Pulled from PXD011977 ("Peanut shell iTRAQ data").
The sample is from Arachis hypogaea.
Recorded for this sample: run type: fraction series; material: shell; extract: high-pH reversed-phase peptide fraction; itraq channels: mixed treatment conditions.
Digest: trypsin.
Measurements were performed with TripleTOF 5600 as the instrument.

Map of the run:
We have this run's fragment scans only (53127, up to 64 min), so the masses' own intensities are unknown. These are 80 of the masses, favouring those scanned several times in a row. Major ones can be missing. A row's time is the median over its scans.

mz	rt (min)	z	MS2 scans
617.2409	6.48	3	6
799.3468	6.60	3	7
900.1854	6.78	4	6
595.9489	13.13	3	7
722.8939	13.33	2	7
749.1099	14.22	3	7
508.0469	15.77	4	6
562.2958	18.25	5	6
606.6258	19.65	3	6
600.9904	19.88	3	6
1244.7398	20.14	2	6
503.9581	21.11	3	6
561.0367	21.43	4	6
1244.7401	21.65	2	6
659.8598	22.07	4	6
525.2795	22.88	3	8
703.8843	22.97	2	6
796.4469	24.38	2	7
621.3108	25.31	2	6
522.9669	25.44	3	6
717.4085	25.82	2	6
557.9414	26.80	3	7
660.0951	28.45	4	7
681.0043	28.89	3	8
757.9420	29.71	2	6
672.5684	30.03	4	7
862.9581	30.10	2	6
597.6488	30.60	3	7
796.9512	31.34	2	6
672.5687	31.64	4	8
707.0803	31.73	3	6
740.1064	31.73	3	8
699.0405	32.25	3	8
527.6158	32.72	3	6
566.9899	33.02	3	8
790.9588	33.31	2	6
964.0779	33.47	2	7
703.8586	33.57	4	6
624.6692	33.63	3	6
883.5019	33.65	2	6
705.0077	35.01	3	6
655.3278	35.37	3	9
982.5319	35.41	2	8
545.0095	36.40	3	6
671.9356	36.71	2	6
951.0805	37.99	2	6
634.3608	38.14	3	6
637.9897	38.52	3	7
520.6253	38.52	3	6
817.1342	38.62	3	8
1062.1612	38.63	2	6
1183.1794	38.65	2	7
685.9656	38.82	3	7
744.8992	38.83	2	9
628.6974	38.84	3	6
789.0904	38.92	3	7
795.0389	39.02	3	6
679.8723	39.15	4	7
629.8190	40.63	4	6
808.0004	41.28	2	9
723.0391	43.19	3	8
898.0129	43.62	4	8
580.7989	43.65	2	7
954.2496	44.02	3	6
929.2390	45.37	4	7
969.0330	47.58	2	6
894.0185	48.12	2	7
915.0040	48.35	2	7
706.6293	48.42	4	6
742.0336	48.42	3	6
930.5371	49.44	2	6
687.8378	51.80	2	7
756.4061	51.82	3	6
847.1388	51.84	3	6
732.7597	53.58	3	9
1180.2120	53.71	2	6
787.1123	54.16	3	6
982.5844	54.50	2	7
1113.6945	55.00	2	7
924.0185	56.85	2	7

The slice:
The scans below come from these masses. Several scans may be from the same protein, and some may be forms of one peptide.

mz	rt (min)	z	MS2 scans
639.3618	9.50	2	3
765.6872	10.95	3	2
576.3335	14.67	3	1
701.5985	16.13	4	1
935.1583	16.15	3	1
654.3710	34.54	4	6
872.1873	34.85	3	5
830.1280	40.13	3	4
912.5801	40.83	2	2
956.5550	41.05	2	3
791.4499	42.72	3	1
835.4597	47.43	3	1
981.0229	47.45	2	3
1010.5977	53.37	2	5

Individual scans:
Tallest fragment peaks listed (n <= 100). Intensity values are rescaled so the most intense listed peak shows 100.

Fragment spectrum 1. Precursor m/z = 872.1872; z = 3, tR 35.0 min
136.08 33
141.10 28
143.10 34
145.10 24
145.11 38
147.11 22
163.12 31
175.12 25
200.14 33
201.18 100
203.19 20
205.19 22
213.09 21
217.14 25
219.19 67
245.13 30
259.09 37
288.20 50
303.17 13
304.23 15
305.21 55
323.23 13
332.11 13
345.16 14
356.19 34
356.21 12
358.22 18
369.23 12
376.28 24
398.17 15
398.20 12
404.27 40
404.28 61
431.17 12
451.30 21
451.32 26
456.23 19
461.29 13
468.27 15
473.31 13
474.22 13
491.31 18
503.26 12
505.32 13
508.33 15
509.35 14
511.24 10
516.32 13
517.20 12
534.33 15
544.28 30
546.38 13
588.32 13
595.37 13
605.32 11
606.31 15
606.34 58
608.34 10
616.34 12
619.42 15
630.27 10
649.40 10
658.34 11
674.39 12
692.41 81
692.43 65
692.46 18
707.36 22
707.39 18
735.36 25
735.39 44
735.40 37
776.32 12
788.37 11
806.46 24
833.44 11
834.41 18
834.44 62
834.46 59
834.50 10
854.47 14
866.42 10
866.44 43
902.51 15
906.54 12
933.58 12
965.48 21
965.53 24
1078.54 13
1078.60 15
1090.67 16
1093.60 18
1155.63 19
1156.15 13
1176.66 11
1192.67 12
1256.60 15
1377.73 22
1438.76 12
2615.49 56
Candidate sequences:
- (itraq8)-VSDEVPFLADLK(itraq8)PSGK(itraq8) - firm, 99%
Matched peaks: y1 (451.32) | y3 (595.37) | y4 (692.43) | y6^2 (619.42) | b1 (404.28) | b2 (491.31) | b3 (606.34) | b4 (735.39) | b5 (834.46) | b10 (1377.73) | b2-18 (473.31) | a1 (376.28) | a5 (806.46) | tag ion (305.21)

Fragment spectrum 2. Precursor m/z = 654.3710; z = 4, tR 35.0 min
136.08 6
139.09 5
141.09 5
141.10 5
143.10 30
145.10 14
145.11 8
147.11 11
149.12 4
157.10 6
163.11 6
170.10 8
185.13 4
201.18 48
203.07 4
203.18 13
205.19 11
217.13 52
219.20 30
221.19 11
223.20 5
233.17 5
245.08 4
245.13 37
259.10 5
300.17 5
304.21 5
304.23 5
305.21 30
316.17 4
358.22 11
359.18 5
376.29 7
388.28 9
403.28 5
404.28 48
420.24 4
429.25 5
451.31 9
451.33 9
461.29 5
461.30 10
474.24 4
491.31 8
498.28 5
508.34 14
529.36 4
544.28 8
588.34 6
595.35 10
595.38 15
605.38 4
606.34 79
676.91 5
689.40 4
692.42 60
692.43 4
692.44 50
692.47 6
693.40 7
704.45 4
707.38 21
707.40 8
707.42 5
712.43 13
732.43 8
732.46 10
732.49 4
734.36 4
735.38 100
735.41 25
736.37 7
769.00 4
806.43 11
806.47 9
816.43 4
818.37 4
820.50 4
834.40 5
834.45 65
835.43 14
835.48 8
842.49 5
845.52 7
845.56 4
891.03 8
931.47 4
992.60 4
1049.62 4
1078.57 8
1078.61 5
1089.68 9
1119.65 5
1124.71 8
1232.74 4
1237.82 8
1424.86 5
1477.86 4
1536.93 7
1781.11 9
The same neutral mass as scan 1, in a different charge state and at about the same time. The peaks in common include scan 1's b1, b2, b3, b4, b5, y3 and y4.
Candidate sequences:
- (itraq8)-VSDEVPFLADLK(itraq8)PSGK(itraq8) - firm, 99%
Matched peaks: y1 (451.31) | y2 (508.34) | y3 (595.38) | y4 (692.43) | y5 (1124.71) | y6 (1237.82) | y7^2 (676.91) | y8^2 (712.43) | y9 (1536.93) | y11 (1781.11) | y11^2 (891.03) | b1 (404.28) | b2 (491.31) | b3 (606.34) | b4 (735.38) | b5 (834.45) | b7 (1078.57) | b3-18 (588.34) | b5-18 (816.43) | a1 (376.29) | int PFLA (429.25) | int PFLAD (544.28) | int ADLK(itraq8) (732.46) | tag ion (305.21)

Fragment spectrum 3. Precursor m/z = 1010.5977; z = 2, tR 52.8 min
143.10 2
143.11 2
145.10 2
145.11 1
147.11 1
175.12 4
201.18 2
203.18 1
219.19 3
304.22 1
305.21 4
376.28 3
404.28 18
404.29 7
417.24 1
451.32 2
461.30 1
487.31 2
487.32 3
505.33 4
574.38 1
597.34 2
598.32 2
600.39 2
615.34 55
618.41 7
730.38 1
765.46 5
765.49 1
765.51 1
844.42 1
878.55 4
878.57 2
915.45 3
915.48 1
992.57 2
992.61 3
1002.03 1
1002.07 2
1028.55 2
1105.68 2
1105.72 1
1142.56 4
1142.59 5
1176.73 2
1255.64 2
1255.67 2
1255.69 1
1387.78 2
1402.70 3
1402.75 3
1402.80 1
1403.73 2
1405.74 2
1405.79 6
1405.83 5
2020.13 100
Candidate sequences:
- (itraq8)-ISFLNLINALIAEER - tentative, 45%
- (itraq8)-ISLFNLINALIAEER - speculative, 15%
The peaks leave doubt about the order of one residue pair.
Matched peaks (first sequence): y1 (175.12) | y8 (915.48) | y9 (1028.55) | y11 (1255.69) | b2 (505.33) | b4 (765.49) | b6 (992.61) | b7 (1105.68) | b2-18 (487.32) | parent-17^2 (1002.07)

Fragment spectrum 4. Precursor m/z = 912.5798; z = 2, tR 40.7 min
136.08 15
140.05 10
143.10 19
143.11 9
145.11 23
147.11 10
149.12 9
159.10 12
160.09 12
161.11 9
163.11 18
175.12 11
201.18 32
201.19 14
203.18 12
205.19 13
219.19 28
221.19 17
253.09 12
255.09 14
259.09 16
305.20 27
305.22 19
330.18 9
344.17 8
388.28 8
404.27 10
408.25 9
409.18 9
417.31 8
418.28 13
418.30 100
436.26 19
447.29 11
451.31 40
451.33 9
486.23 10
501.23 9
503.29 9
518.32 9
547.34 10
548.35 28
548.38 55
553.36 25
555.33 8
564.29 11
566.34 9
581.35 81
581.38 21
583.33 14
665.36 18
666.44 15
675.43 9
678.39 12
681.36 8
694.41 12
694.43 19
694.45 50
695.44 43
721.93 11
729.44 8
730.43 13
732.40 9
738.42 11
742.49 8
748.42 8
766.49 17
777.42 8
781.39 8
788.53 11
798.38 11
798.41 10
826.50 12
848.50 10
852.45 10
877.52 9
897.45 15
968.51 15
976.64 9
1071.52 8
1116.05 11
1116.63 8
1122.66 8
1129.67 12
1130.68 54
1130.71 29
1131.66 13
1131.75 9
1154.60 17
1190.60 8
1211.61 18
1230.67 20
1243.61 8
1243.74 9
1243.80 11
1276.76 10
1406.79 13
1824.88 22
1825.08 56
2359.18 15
Candidate sequences:
- (itraq8)-LYIPGPLAFPK(itraq8) - firm, 99%
Matched peaks: y2 (548.38) | y3 (695.44) | y4 (766.49) | y8 (1130.68) | y9 (1243.80) | b1 (418.30) | b2 (581.35) | b3 (694.45) | b5 (848.50) | b8 (1129.67) | b9 (1276.76) | a2 (553.36) | a3 (666.44) | int PGPLA (436.26) | Y immonium (136.08)

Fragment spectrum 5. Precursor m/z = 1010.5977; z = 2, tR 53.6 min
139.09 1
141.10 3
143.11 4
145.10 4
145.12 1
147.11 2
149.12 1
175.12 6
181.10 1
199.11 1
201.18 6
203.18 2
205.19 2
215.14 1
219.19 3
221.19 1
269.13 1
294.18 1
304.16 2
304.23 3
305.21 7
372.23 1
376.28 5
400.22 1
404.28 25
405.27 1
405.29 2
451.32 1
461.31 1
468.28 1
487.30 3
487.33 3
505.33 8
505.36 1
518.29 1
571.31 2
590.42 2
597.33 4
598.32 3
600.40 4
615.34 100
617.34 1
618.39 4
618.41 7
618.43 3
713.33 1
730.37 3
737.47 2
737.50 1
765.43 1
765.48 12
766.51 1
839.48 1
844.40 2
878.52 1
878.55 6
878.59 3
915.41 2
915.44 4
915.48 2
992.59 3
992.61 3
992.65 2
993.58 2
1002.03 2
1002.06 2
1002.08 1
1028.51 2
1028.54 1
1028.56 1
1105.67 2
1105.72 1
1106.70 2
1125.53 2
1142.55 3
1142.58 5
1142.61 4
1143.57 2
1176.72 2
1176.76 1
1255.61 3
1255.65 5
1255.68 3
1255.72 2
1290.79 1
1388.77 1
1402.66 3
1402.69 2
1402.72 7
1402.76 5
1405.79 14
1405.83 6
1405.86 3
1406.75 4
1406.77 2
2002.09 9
Candidate sequences:
- (itraq8)-ISLFNLINALIAEER - tentative, 50%
- (itraq8)-ISFLNLINALIAEER - speculative, 10%
The peaks leave doubt about the order of one residue pair.
Matched peaks (first sequence): y1 (175.12) | y2 (304.16) | y8 (915.48) | y9 (1028.56) | y11 (1255.68) | y12 (1402.76) | b2 (505.33) | b3 (618.41) | b4 (765.48) | b6 (992.61) | b7 (1105.67) | b9 (1290.79) | b2-18 (487.33) | b3-18 (600.40) | a3 (590.42) | parent-17^2 (1002.08) | tag ion (305.21)

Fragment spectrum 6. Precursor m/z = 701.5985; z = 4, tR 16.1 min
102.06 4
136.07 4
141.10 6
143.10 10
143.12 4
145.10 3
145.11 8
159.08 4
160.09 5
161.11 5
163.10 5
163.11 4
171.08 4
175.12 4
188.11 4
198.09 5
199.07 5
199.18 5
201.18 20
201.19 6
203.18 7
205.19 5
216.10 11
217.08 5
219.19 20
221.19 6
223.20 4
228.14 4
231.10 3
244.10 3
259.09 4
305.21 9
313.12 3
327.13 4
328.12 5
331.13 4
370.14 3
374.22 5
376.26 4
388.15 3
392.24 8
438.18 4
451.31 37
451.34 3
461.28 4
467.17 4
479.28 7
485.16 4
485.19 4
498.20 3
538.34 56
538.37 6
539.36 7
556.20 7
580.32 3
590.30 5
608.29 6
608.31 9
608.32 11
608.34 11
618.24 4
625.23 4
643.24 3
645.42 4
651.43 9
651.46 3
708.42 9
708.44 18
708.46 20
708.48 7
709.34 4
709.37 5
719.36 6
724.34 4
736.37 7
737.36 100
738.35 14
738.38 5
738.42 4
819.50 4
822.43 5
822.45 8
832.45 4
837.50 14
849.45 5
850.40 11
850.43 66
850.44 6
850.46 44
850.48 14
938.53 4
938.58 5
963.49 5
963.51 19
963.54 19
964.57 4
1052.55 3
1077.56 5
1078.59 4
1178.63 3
Candidate sequences:
- (itraq8)-SSEEIINTGNDASENTEGLSK(itraq8) - firm, 99%
Matched peaks: y1 (451.31) | y2 (538.34) | y3 (651.43) | y4 (708.46) | y5 (837.50) | b1 (392.24) | b2 (479.28) | b3 (608.32) | b4 (737.36) | b5 (850.44) | b6 (963.54) | b7 (1077.56) | b8 (1178.63) | y5-18 (819.50) | b3-18 (590.30) | b4-18 (719.36) | a3 (580.32) | a4 (709.37) | a5 (822.45) | tag ion (305.21)

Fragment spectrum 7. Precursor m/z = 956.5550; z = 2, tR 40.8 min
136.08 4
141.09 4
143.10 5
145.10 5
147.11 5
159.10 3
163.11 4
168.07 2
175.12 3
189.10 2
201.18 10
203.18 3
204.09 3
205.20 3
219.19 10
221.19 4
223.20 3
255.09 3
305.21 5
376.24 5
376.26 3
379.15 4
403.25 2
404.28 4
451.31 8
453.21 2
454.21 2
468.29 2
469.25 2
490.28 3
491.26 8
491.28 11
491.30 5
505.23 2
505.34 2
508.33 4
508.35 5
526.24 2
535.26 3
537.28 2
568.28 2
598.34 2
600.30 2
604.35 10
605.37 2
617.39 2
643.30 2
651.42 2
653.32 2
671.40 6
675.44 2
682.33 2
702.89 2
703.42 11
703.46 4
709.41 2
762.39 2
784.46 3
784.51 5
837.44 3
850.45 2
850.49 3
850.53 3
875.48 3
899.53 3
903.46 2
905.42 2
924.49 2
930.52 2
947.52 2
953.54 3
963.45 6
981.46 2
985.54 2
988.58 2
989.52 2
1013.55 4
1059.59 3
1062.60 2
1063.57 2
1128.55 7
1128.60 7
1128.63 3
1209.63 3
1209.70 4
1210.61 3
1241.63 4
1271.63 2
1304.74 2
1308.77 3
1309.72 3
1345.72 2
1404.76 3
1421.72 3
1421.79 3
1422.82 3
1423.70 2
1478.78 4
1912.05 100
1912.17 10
Candidate sequences:
- (itraq8)-ADIVFYDIYGK(itraq8) - firm, 99%
Matched peaks: y1 (451.31) | y2 (508.33) | y3 (671.40) | y5 (899.53) | y7 (1209.63) | y9 (1421.79) | b1 (376.24) | b2 (491.28) | b3 (604.35) | b4 (703.42) | b5 (850.49) | b6 (1013.55) | b7 (1128.60) | b9 (1404.76) | y2-17 (491.30) | y9-17^2 (702.89) | parent-18^2 (947.52) | parent (1912.05)

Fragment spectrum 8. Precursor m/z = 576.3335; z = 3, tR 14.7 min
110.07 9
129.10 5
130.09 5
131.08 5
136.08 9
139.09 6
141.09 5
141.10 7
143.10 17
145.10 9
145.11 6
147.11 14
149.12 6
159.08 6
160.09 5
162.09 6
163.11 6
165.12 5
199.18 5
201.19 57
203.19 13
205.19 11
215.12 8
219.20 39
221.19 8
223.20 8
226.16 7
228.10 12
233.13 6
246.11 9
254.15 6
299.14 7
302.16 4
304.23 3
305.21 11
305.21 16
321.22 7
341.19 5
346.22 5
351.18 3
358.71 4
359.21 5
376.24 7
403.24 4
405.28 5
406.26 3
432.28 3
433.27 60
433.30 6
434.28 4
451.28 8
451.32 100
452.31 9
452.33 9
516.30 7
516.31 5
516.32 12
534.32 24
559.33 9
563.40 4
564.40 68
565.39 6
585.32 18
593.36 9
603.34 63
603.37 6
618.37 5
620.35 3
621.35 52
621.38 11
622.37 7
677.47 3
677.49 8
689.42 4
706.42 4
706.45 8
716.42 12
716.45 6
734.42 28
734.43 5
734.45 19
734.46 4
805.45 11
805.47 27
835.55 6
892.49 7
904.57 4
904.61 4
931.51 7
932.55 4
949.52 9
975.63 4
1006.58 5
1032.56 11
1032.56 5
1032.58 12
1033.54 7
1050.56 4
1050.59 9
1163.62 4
Candidate sequences: no reliable match

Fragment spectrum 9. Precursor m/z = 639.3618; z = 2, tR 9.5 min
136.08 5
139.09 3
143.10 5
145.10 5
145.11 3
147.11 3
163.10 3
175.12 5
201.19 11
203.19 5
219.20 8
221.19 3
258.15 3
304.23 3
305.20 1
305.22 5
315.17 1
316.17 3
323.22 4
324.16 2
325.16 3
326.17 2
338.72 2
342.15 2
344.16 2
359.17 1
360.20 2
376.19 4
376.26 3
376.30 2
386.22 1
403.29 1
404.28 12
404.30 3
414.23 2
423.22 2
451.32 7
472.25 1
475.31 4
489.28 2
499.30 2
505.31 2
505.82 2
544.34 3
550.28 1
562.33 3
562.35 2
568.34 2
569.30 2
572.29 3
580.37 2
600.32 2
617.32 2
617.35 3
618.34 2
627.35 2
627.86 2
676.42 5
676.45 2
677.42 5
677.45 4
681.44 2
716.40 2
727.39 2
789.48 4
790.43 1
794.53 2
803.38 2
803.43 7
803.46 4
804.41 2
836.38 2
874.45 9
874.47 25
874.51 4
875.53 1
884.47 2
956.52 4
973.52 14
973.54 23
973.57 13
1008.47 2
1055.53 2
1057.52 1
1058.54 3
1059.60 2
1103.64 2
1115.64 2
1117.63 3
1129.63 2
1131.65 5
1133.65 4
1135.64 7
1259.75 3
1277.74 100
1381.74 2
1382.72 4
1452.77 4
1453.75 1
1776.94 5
Candidate sequences:
- (itraq8)-VASVQISNR - firm, 99%
Matched peaks: y1 (175.12) | y3 (376.19) | y4 (489.28) | y5 (617.35) | y6 (716.40) | y7 (803.43) | y8 (874.47) | b1 (404.28) | b2 (475.31) | b3 (562.35) | b5 (789.48) | b8 (1103.64) | y3-17 (359.17) | y4-17 (472.25) | y5-17 (600.32) | b3-18 (544.34) | parent (1277.74)

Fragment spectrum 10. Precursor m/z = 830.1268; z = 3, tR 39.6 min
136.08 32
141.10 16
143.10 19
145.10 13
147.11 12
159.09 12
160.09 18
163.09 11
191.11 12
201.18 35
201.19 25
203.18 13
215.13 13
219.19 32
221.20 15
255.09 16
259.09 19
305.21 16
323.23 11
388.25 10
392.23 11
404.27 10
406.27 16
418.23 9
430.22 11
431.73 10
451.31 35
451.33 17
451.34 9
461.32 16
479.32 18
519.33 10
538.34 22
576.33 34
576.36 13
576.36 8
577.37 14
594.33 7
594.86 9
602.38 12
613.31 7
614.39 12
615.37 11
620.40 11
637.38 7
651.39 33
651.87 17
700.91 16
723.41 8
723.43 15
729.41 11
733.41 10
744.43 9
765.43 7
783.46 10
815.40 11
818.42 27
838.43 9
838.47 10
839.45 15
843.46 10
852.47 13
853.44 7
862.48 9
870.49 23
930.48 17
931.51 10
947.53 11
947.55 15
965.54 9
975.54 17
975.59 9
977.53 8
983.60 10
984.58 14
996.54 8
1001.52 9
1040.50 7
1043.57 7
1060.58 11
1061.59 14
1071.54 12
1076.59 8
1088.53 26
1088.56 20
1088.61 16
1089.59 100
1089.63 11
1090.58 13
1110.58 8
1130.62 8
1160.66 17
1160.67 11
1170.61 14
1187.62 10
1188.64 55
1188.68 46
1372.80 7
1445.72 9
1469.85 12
Candidate sequences:
- (itraq8)-TITYSLFGEEISNDYK(itraq8) - good, 90%
Matched peaks: y1 (451.33) | y2 (614.39) | y3 (729.41) | y4 (843.46) | y5 (930.48) | y6 (1043.57) | y12^2 (853.44) | b3 (620.40) | b4 (783.46) | b5 (870.49) | b7 (1130.62) | b10 (1445.72) | b3-18 (602.38) | b5-18 (852.47) | b6-18 (965.54) | Y immonium (136.08)
Another precursor seems to contribute: (itraq8)-RNGQTLNVLVSYDANSK(itraq8) (3+), giving y4 (723.43) | y6 (1001.52) | y7 (1088.56) | y8 (1187.62)

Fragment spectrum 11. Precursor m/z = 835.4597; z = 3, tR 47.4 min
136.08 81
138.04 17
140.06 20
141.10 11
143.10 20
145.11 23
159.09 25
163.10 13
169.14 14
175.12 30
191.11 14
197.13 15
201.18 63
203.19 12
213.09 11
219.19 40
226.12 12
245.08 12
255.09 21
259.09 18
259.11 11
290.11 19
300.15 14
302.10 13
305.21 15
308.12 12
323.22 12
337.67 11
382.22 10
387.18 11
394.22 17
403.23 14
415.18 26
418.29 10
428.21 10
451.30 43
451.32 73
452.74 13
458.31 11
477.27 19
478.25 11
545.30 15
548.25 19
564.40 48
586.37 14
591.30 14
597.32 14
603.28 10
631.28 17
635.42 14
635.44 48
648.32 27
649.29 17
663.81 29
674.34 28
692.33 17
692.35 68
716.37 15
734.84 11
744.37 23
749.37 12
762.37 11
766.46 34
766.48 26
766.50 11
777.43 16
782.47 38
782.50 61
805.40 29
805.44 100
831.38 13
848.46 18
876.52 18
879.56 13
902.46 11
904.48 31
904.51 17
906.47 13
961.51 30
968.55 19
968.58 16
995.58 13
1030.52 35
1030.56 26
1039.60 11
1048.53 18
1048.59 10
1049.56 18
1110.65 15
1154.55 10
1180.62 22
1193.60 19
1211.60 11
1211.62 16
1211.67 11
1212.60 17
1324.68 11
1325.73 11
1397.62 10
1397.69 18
Candidate sequences:
- (itraq8)-GDNTLVGSYLGEDIMALK(itraq8) - firm, 99%
Matched peaks: y1 (451.32) | y2 (564.40) | y3 (635.44) | y4 (766.48) | y5 (879.56) | b3 (591.30) | b4 (692.35) | b5 (805.44) | b6 (904.51) | b7 (961.51) | b9 (1211.62) | b4-18 (674.34) | b8-18 (1030.56) | b9-18 (1193.60) | int GSY-18 (290.11) | int LGE (300.15) | int GSY (308.12) | int LGED (415.18) | Y immonium (136.08) | tag ion (305.21)

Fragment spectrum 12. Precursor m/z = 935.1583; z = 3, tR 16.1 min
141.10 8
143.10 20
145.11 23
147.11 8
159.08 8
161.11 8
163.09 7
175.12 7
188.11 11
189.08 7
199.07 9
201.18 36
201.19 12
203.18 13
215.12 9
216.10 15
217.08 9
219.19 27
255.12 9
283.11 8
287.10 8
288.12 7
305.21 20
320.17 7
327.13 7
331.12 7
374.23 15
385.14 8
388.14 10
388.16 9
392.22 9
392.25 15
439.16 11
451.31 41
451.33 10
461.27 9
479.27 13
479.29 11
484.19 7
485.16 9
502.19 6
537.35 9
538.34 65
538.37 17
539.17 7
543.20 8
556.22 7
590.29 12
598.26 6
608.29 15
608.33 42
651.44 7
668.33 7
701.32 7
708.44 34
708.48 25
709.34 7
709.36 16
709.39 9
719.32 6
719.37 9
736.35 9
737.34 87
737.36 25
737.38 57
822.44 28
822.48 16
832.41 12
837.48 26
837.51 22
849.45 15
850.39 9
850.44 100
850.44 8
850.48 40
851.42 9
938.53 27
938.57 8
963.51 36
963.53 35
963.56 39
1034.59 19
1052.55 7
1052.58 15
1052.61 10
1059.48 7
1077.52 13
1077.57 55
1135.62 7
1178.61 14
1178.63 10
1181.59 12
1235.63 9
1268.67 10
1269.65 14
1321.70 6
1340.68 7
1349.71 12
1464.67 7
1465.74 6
The same neutral mass as scan 6, in a different charge state and at about the same time. Shared peaks include that scan's b4, b5, b6, b7, b8, y1, y2 and y5.
Candidate sequences:
- (itraq8)-SSEEIINTGNDASENTEGLSK(itraq8) - firm, 99%
Matched peaks: y1 (451.31) | y2 (538.34) | y3 (651.44) | y4 (708.44) | y5 (837.51) | y6 (938.53) | y7 (1052.58) | y9 (1268.67) | b1 (392.25) | b3 (608.33) | b4 (737.36) | b5 (850.44) | b6 (963.53) | b7 (1077.57) | b8 (1178.61) | b9 (1235.63) | b10 (1349.71) | y7-18 (1034.59) | y10-18 (1321.70) | b2-18 (461.27) | b4-18 (719.37) | a4 (709.36) | int GND (287.10) | tag ion (305.21)

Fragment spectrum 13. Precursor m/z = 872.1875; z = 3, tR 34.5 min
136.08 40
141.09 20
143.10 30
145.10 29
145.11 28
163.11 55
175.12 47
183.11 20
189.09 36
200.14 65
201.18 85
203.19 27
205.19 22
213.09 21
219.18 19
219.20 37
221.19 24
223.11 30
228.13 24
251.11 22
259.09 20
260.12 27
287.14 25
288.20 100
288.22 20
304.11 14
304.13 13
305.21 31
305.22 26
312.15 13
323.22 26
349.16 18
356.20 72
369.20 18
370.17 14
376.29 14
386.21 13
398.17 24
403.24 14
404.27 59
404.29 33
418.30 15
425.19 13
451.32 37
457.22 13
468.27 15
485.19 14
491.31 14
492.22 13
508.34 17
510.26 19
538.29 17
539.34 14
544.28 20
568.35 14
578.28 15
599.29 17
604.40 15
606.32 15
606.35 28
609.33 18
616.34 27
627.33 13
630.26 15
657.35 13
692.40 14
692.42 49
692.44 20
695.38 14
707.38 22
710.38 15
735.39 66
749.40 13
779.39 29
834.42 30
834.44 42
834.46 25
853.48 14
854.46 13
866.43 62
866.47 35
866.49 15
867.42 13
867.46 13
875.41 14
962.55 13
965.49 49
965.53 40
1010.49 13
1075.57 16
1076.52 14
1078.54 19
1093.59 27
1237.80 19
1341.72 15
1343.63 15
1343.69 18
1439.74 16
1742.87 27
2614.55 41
Same precursor as scan 1. The peaks in common include that scan's b1, b2, b3, b4, b5, y1 and y4.
Candidate sequences:
- (itraq8)-VSDEVPFLADLK(itraq8)PSGK(itraq8) - good, 90%
Matched peaks: y1 (451.32) | y2 (508.34) | y4 (692.42) | y6 (1237.80) | b1 (404.29) | b2 (491.31) | b3 (606.35) | b4 (735.39) | b5 (834.44) | b7 (1078.54) | a1 (376.29) | a4 (707.38) | parent-17^3 (866.49)

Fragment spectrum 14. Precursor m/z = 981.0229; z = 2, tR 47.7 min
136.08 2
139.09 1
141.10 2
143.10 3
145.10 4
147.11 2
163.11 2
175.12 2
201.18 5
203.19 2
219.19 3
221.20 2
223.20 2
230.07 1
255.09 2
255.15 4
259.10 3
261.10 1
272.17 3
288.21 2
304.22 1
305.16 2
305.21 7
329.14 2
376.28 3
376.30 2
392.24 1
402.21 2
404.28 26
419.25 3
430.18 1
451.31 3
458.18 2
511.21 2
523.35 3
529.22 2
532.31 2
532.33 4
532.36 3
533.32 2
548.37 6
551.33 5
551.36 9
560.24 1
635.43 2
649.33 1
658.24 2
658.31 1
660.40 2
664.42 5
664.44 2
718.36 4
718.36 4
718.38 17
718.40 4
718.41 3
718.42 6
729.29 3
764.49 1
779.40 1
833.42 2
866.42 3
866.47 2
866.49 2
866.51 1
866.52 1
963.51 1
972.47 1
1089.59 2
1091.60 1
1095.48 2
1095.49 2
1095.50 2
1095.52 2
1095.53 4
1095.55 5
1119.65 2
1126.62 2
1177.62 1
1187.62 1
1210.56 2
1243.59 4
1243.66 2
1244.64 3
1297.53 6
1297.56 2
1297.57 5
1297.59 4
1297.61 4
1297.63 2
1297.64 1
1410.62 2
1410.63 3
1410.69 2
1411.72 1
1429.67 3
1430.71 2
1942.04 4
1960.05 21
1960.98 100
Candidate sequences:
- (itraq8)-VFISDDFDGELFPR - firm, 99%
Matched peaks: y1 (175.12) | y2 (272.17) | y3 (419.25) | y4 (532.33) | y6 (718.38) | y7 (833.42) | y9 (1095.50) | y10 (1210.56) | y11 (1297.57) | y12 (1410.63) | b1 (404.28) | b2 (551.36) | b3 (664.44) | b5 (866.49) | b8 (1243.59) | b10 (1429.67) | y2-17 (255.15) | y3-17 (402.21) | b6-18 (963.51) | a1 (376.28) | a2 (523.35) | parent-17^2 (972.47) | tag ion (305.21)

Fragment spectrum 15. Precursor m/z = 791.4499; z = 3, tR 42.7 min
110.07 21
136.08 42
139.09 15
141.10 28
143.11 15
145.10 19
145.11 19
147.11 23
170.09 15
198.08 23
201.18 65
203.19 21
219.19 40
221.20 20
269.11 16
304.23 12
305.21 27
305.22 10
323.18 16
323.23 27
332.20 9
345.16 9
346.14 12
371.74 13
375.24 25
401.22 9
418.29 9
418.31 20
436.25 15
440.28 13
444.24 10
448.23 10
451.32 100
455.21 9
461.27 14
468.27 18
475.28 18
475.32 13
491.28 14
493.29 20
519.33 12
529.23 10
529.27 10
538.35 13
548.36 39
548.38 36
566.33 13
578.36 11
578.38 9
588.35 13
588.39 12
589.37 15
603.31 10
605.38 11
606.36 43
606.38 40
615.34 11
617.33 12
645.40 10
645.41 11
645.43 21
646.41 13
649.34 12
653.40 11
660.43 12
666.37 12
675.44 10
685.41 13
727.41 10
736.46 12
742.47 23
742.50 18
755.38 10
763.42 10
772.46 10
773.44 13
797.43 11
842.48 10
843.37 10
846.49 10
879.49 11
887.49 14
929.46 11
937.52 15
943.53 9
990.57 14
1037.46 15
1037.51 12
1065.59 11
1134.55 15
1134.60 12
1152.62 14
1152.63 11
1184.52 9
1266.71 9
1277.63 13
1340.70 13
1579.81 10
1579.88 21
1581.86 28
Candidate sequences:
- (itraq8)-TSLPSFQSLLSYPPPK(itraq8) at M+2 - firm, 99%
Matched peaks: y1 (451.32) | y2 (548.36) | y3 (645.43) | y4 (742.47) | y4^2 (371.74) | y9^2 (653.40) | b2 (493.29) | b3 (606.38) | b6 (937.52) | b7 (1065.59) | b8 (1152.62) | b2-18 (475.28) | b4-18 (685.41) | b5-18 (772.46) | b8-18 (1134.60) | a3 (578.38) | Y immonium (136.08) | tag ion (305.21)

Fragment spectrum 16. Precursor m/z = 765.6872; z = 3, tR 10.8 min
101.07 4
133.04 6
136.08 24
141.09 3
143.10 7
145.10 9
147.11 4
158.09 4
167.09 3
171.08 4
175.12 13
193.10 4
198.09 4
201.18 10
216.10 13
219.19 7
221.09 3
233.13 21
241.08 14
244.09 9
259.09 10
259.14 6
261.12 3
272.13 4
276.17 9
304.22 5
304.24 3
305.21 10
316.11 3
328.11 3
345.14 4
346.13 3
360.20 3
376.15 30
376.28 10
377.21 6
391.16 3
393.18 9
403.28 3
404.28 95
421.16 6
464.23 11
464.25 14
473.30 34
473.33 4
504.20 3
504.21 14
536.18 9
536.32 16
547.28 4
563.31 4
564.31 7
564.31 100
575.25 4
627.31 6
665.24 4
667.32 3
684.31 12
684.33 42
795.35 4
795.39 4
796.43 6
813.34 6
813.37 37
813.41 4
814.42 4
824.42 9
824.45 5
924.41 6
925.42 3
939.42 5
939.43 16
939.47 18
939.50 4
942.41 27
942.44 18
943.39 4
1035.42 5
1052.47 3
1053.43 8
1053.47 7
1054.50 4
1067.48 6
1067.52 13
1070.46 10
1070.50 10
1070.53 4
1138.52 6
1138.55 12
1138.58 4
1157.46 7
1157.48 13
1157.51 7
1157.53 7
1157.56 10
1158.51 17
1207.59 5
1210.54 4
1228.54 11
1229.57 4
Candidate sequences:
- (itraq8)-VC(cam)PYDQASQEEGYSTTR - firm, 99%
Matched peaks: y1 (175.12) | y2 (276.17) | y3 (377.21) | y4 (464.25) | y5 (627.31) | y6 (684.33) | y7 (813.37) | y8 (942.41) | y9 (1070.46) | y10 (1157.51) | y11 (1228.54) | b1 (404.28) | b2 (564.31) | b4 (824.42) | b5 (939.47) | b6 (1067.52) | b7 (1138.55) | y1-17 (158.09) | y2-17 (259.14) | y8-18 (924.41) | y9-18 (1052.47) | y9-17 (1053.43) | y11-18 (1210.54) | b8-18 (1207.59) | a1 (376.28) | a2 (536.32) | a4 (796.43) | int SQ (216.10) | int GY (221.09) | int EE-18 (241.08) | int DQ (244.09) | int EE (259.09) | int PYD (376.15) | int C(cam)PY (421.16) | int PYDQA (575.25) | Q immonium (101.07) | C(cam) immonium (133.04) | Y immonium (136.08)

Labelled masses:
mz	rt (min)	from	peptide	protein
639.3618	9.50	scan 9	(itraq8)-VASVQISNR	Uncharacterized protein (A0A444YFP3)
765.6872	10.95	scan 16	(itraq8)-VC(cam)PYDQASQEEGYSTTR	Glucosidase 2 subunit beta (A0A445DHF7)
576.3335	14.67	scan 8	no label	-
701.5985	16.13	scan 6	(itraq8)-SSEEIINTGNDASENTEGLSK(itraq8)	Glucosidase 2 subunit beta (A0A445DHF7)
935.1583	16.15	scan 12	(itraq8)-SSEEIINTGNDASENTEGLSK(itraq8)	Glucosidase 2 subunit beta (A0A445DHF7)
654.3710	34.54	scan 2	(itraq8)-VSDEVPFLADLK(itraq8)PSGK(itraq8)	dihydroxy-acid dehydratase (A0A445DJW8)
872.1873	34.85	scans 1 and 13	(itraq8)-VSDEVPFLADLK(itraq8)PSGK(itraq8)	dihydroxy-acid dehydratase (A0A445DJW8)
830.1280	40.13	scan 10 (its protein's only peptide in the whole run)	(itraq8)-TITYSLFGEEISNDYK(itraq8)	Bet v I/Major latex protein domain-containing protein (A0A444XAH3) (rests on one peptide)
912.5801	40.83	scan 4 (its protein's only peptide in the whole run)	(itraq8)-LYIPGPLAFPK(itraq8)	peptidylprolyl isomerase (A0A445A8X8) (rests on one peptide)
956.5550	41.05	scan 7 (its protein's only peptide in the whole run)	(itraq8)-ADIVFYDIYGK(itraq8)	Purple acid phosphatase (A0A444ZSJ4) (rests on one peptide)
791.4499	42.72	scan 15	(itraq8)-TSLPSFQSLLSYPPPK(itraq8) at M+2	Nuclear pore complex protein NUP205 (A0A445C0L4)
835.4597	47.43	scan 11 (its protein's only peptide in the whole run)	(itraq8)-GDNTLVGSYLGEDIMALK(itraq8)	Glucose-6-phosphate 1-dehydrogenase (A0A445B1Z1) (rests on one peptide)
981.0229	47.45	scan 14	(itraq8)-VFISDDFDGELFPR	Uncharacterized protein (A0A444YFP3)
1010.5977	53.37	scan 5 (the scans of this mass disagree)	(itraq8)-ISLFNLINALIAEER (only a guess)	-

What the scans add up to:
- Scans 6, 12 and 16: 2 peptides of Glucosidase 2 subunit beta (Ahy_A04g020317, A0A445DHF7). These scans cover residues 308-328 and 515-531 of its 620 residues.
- Scans 9 and 14: 2 peptides of Uncharacterized protein (Ahy_B07g088881, A0A444YFP3). These scans cover residues 422-435 and 638-646 of its 789 residues.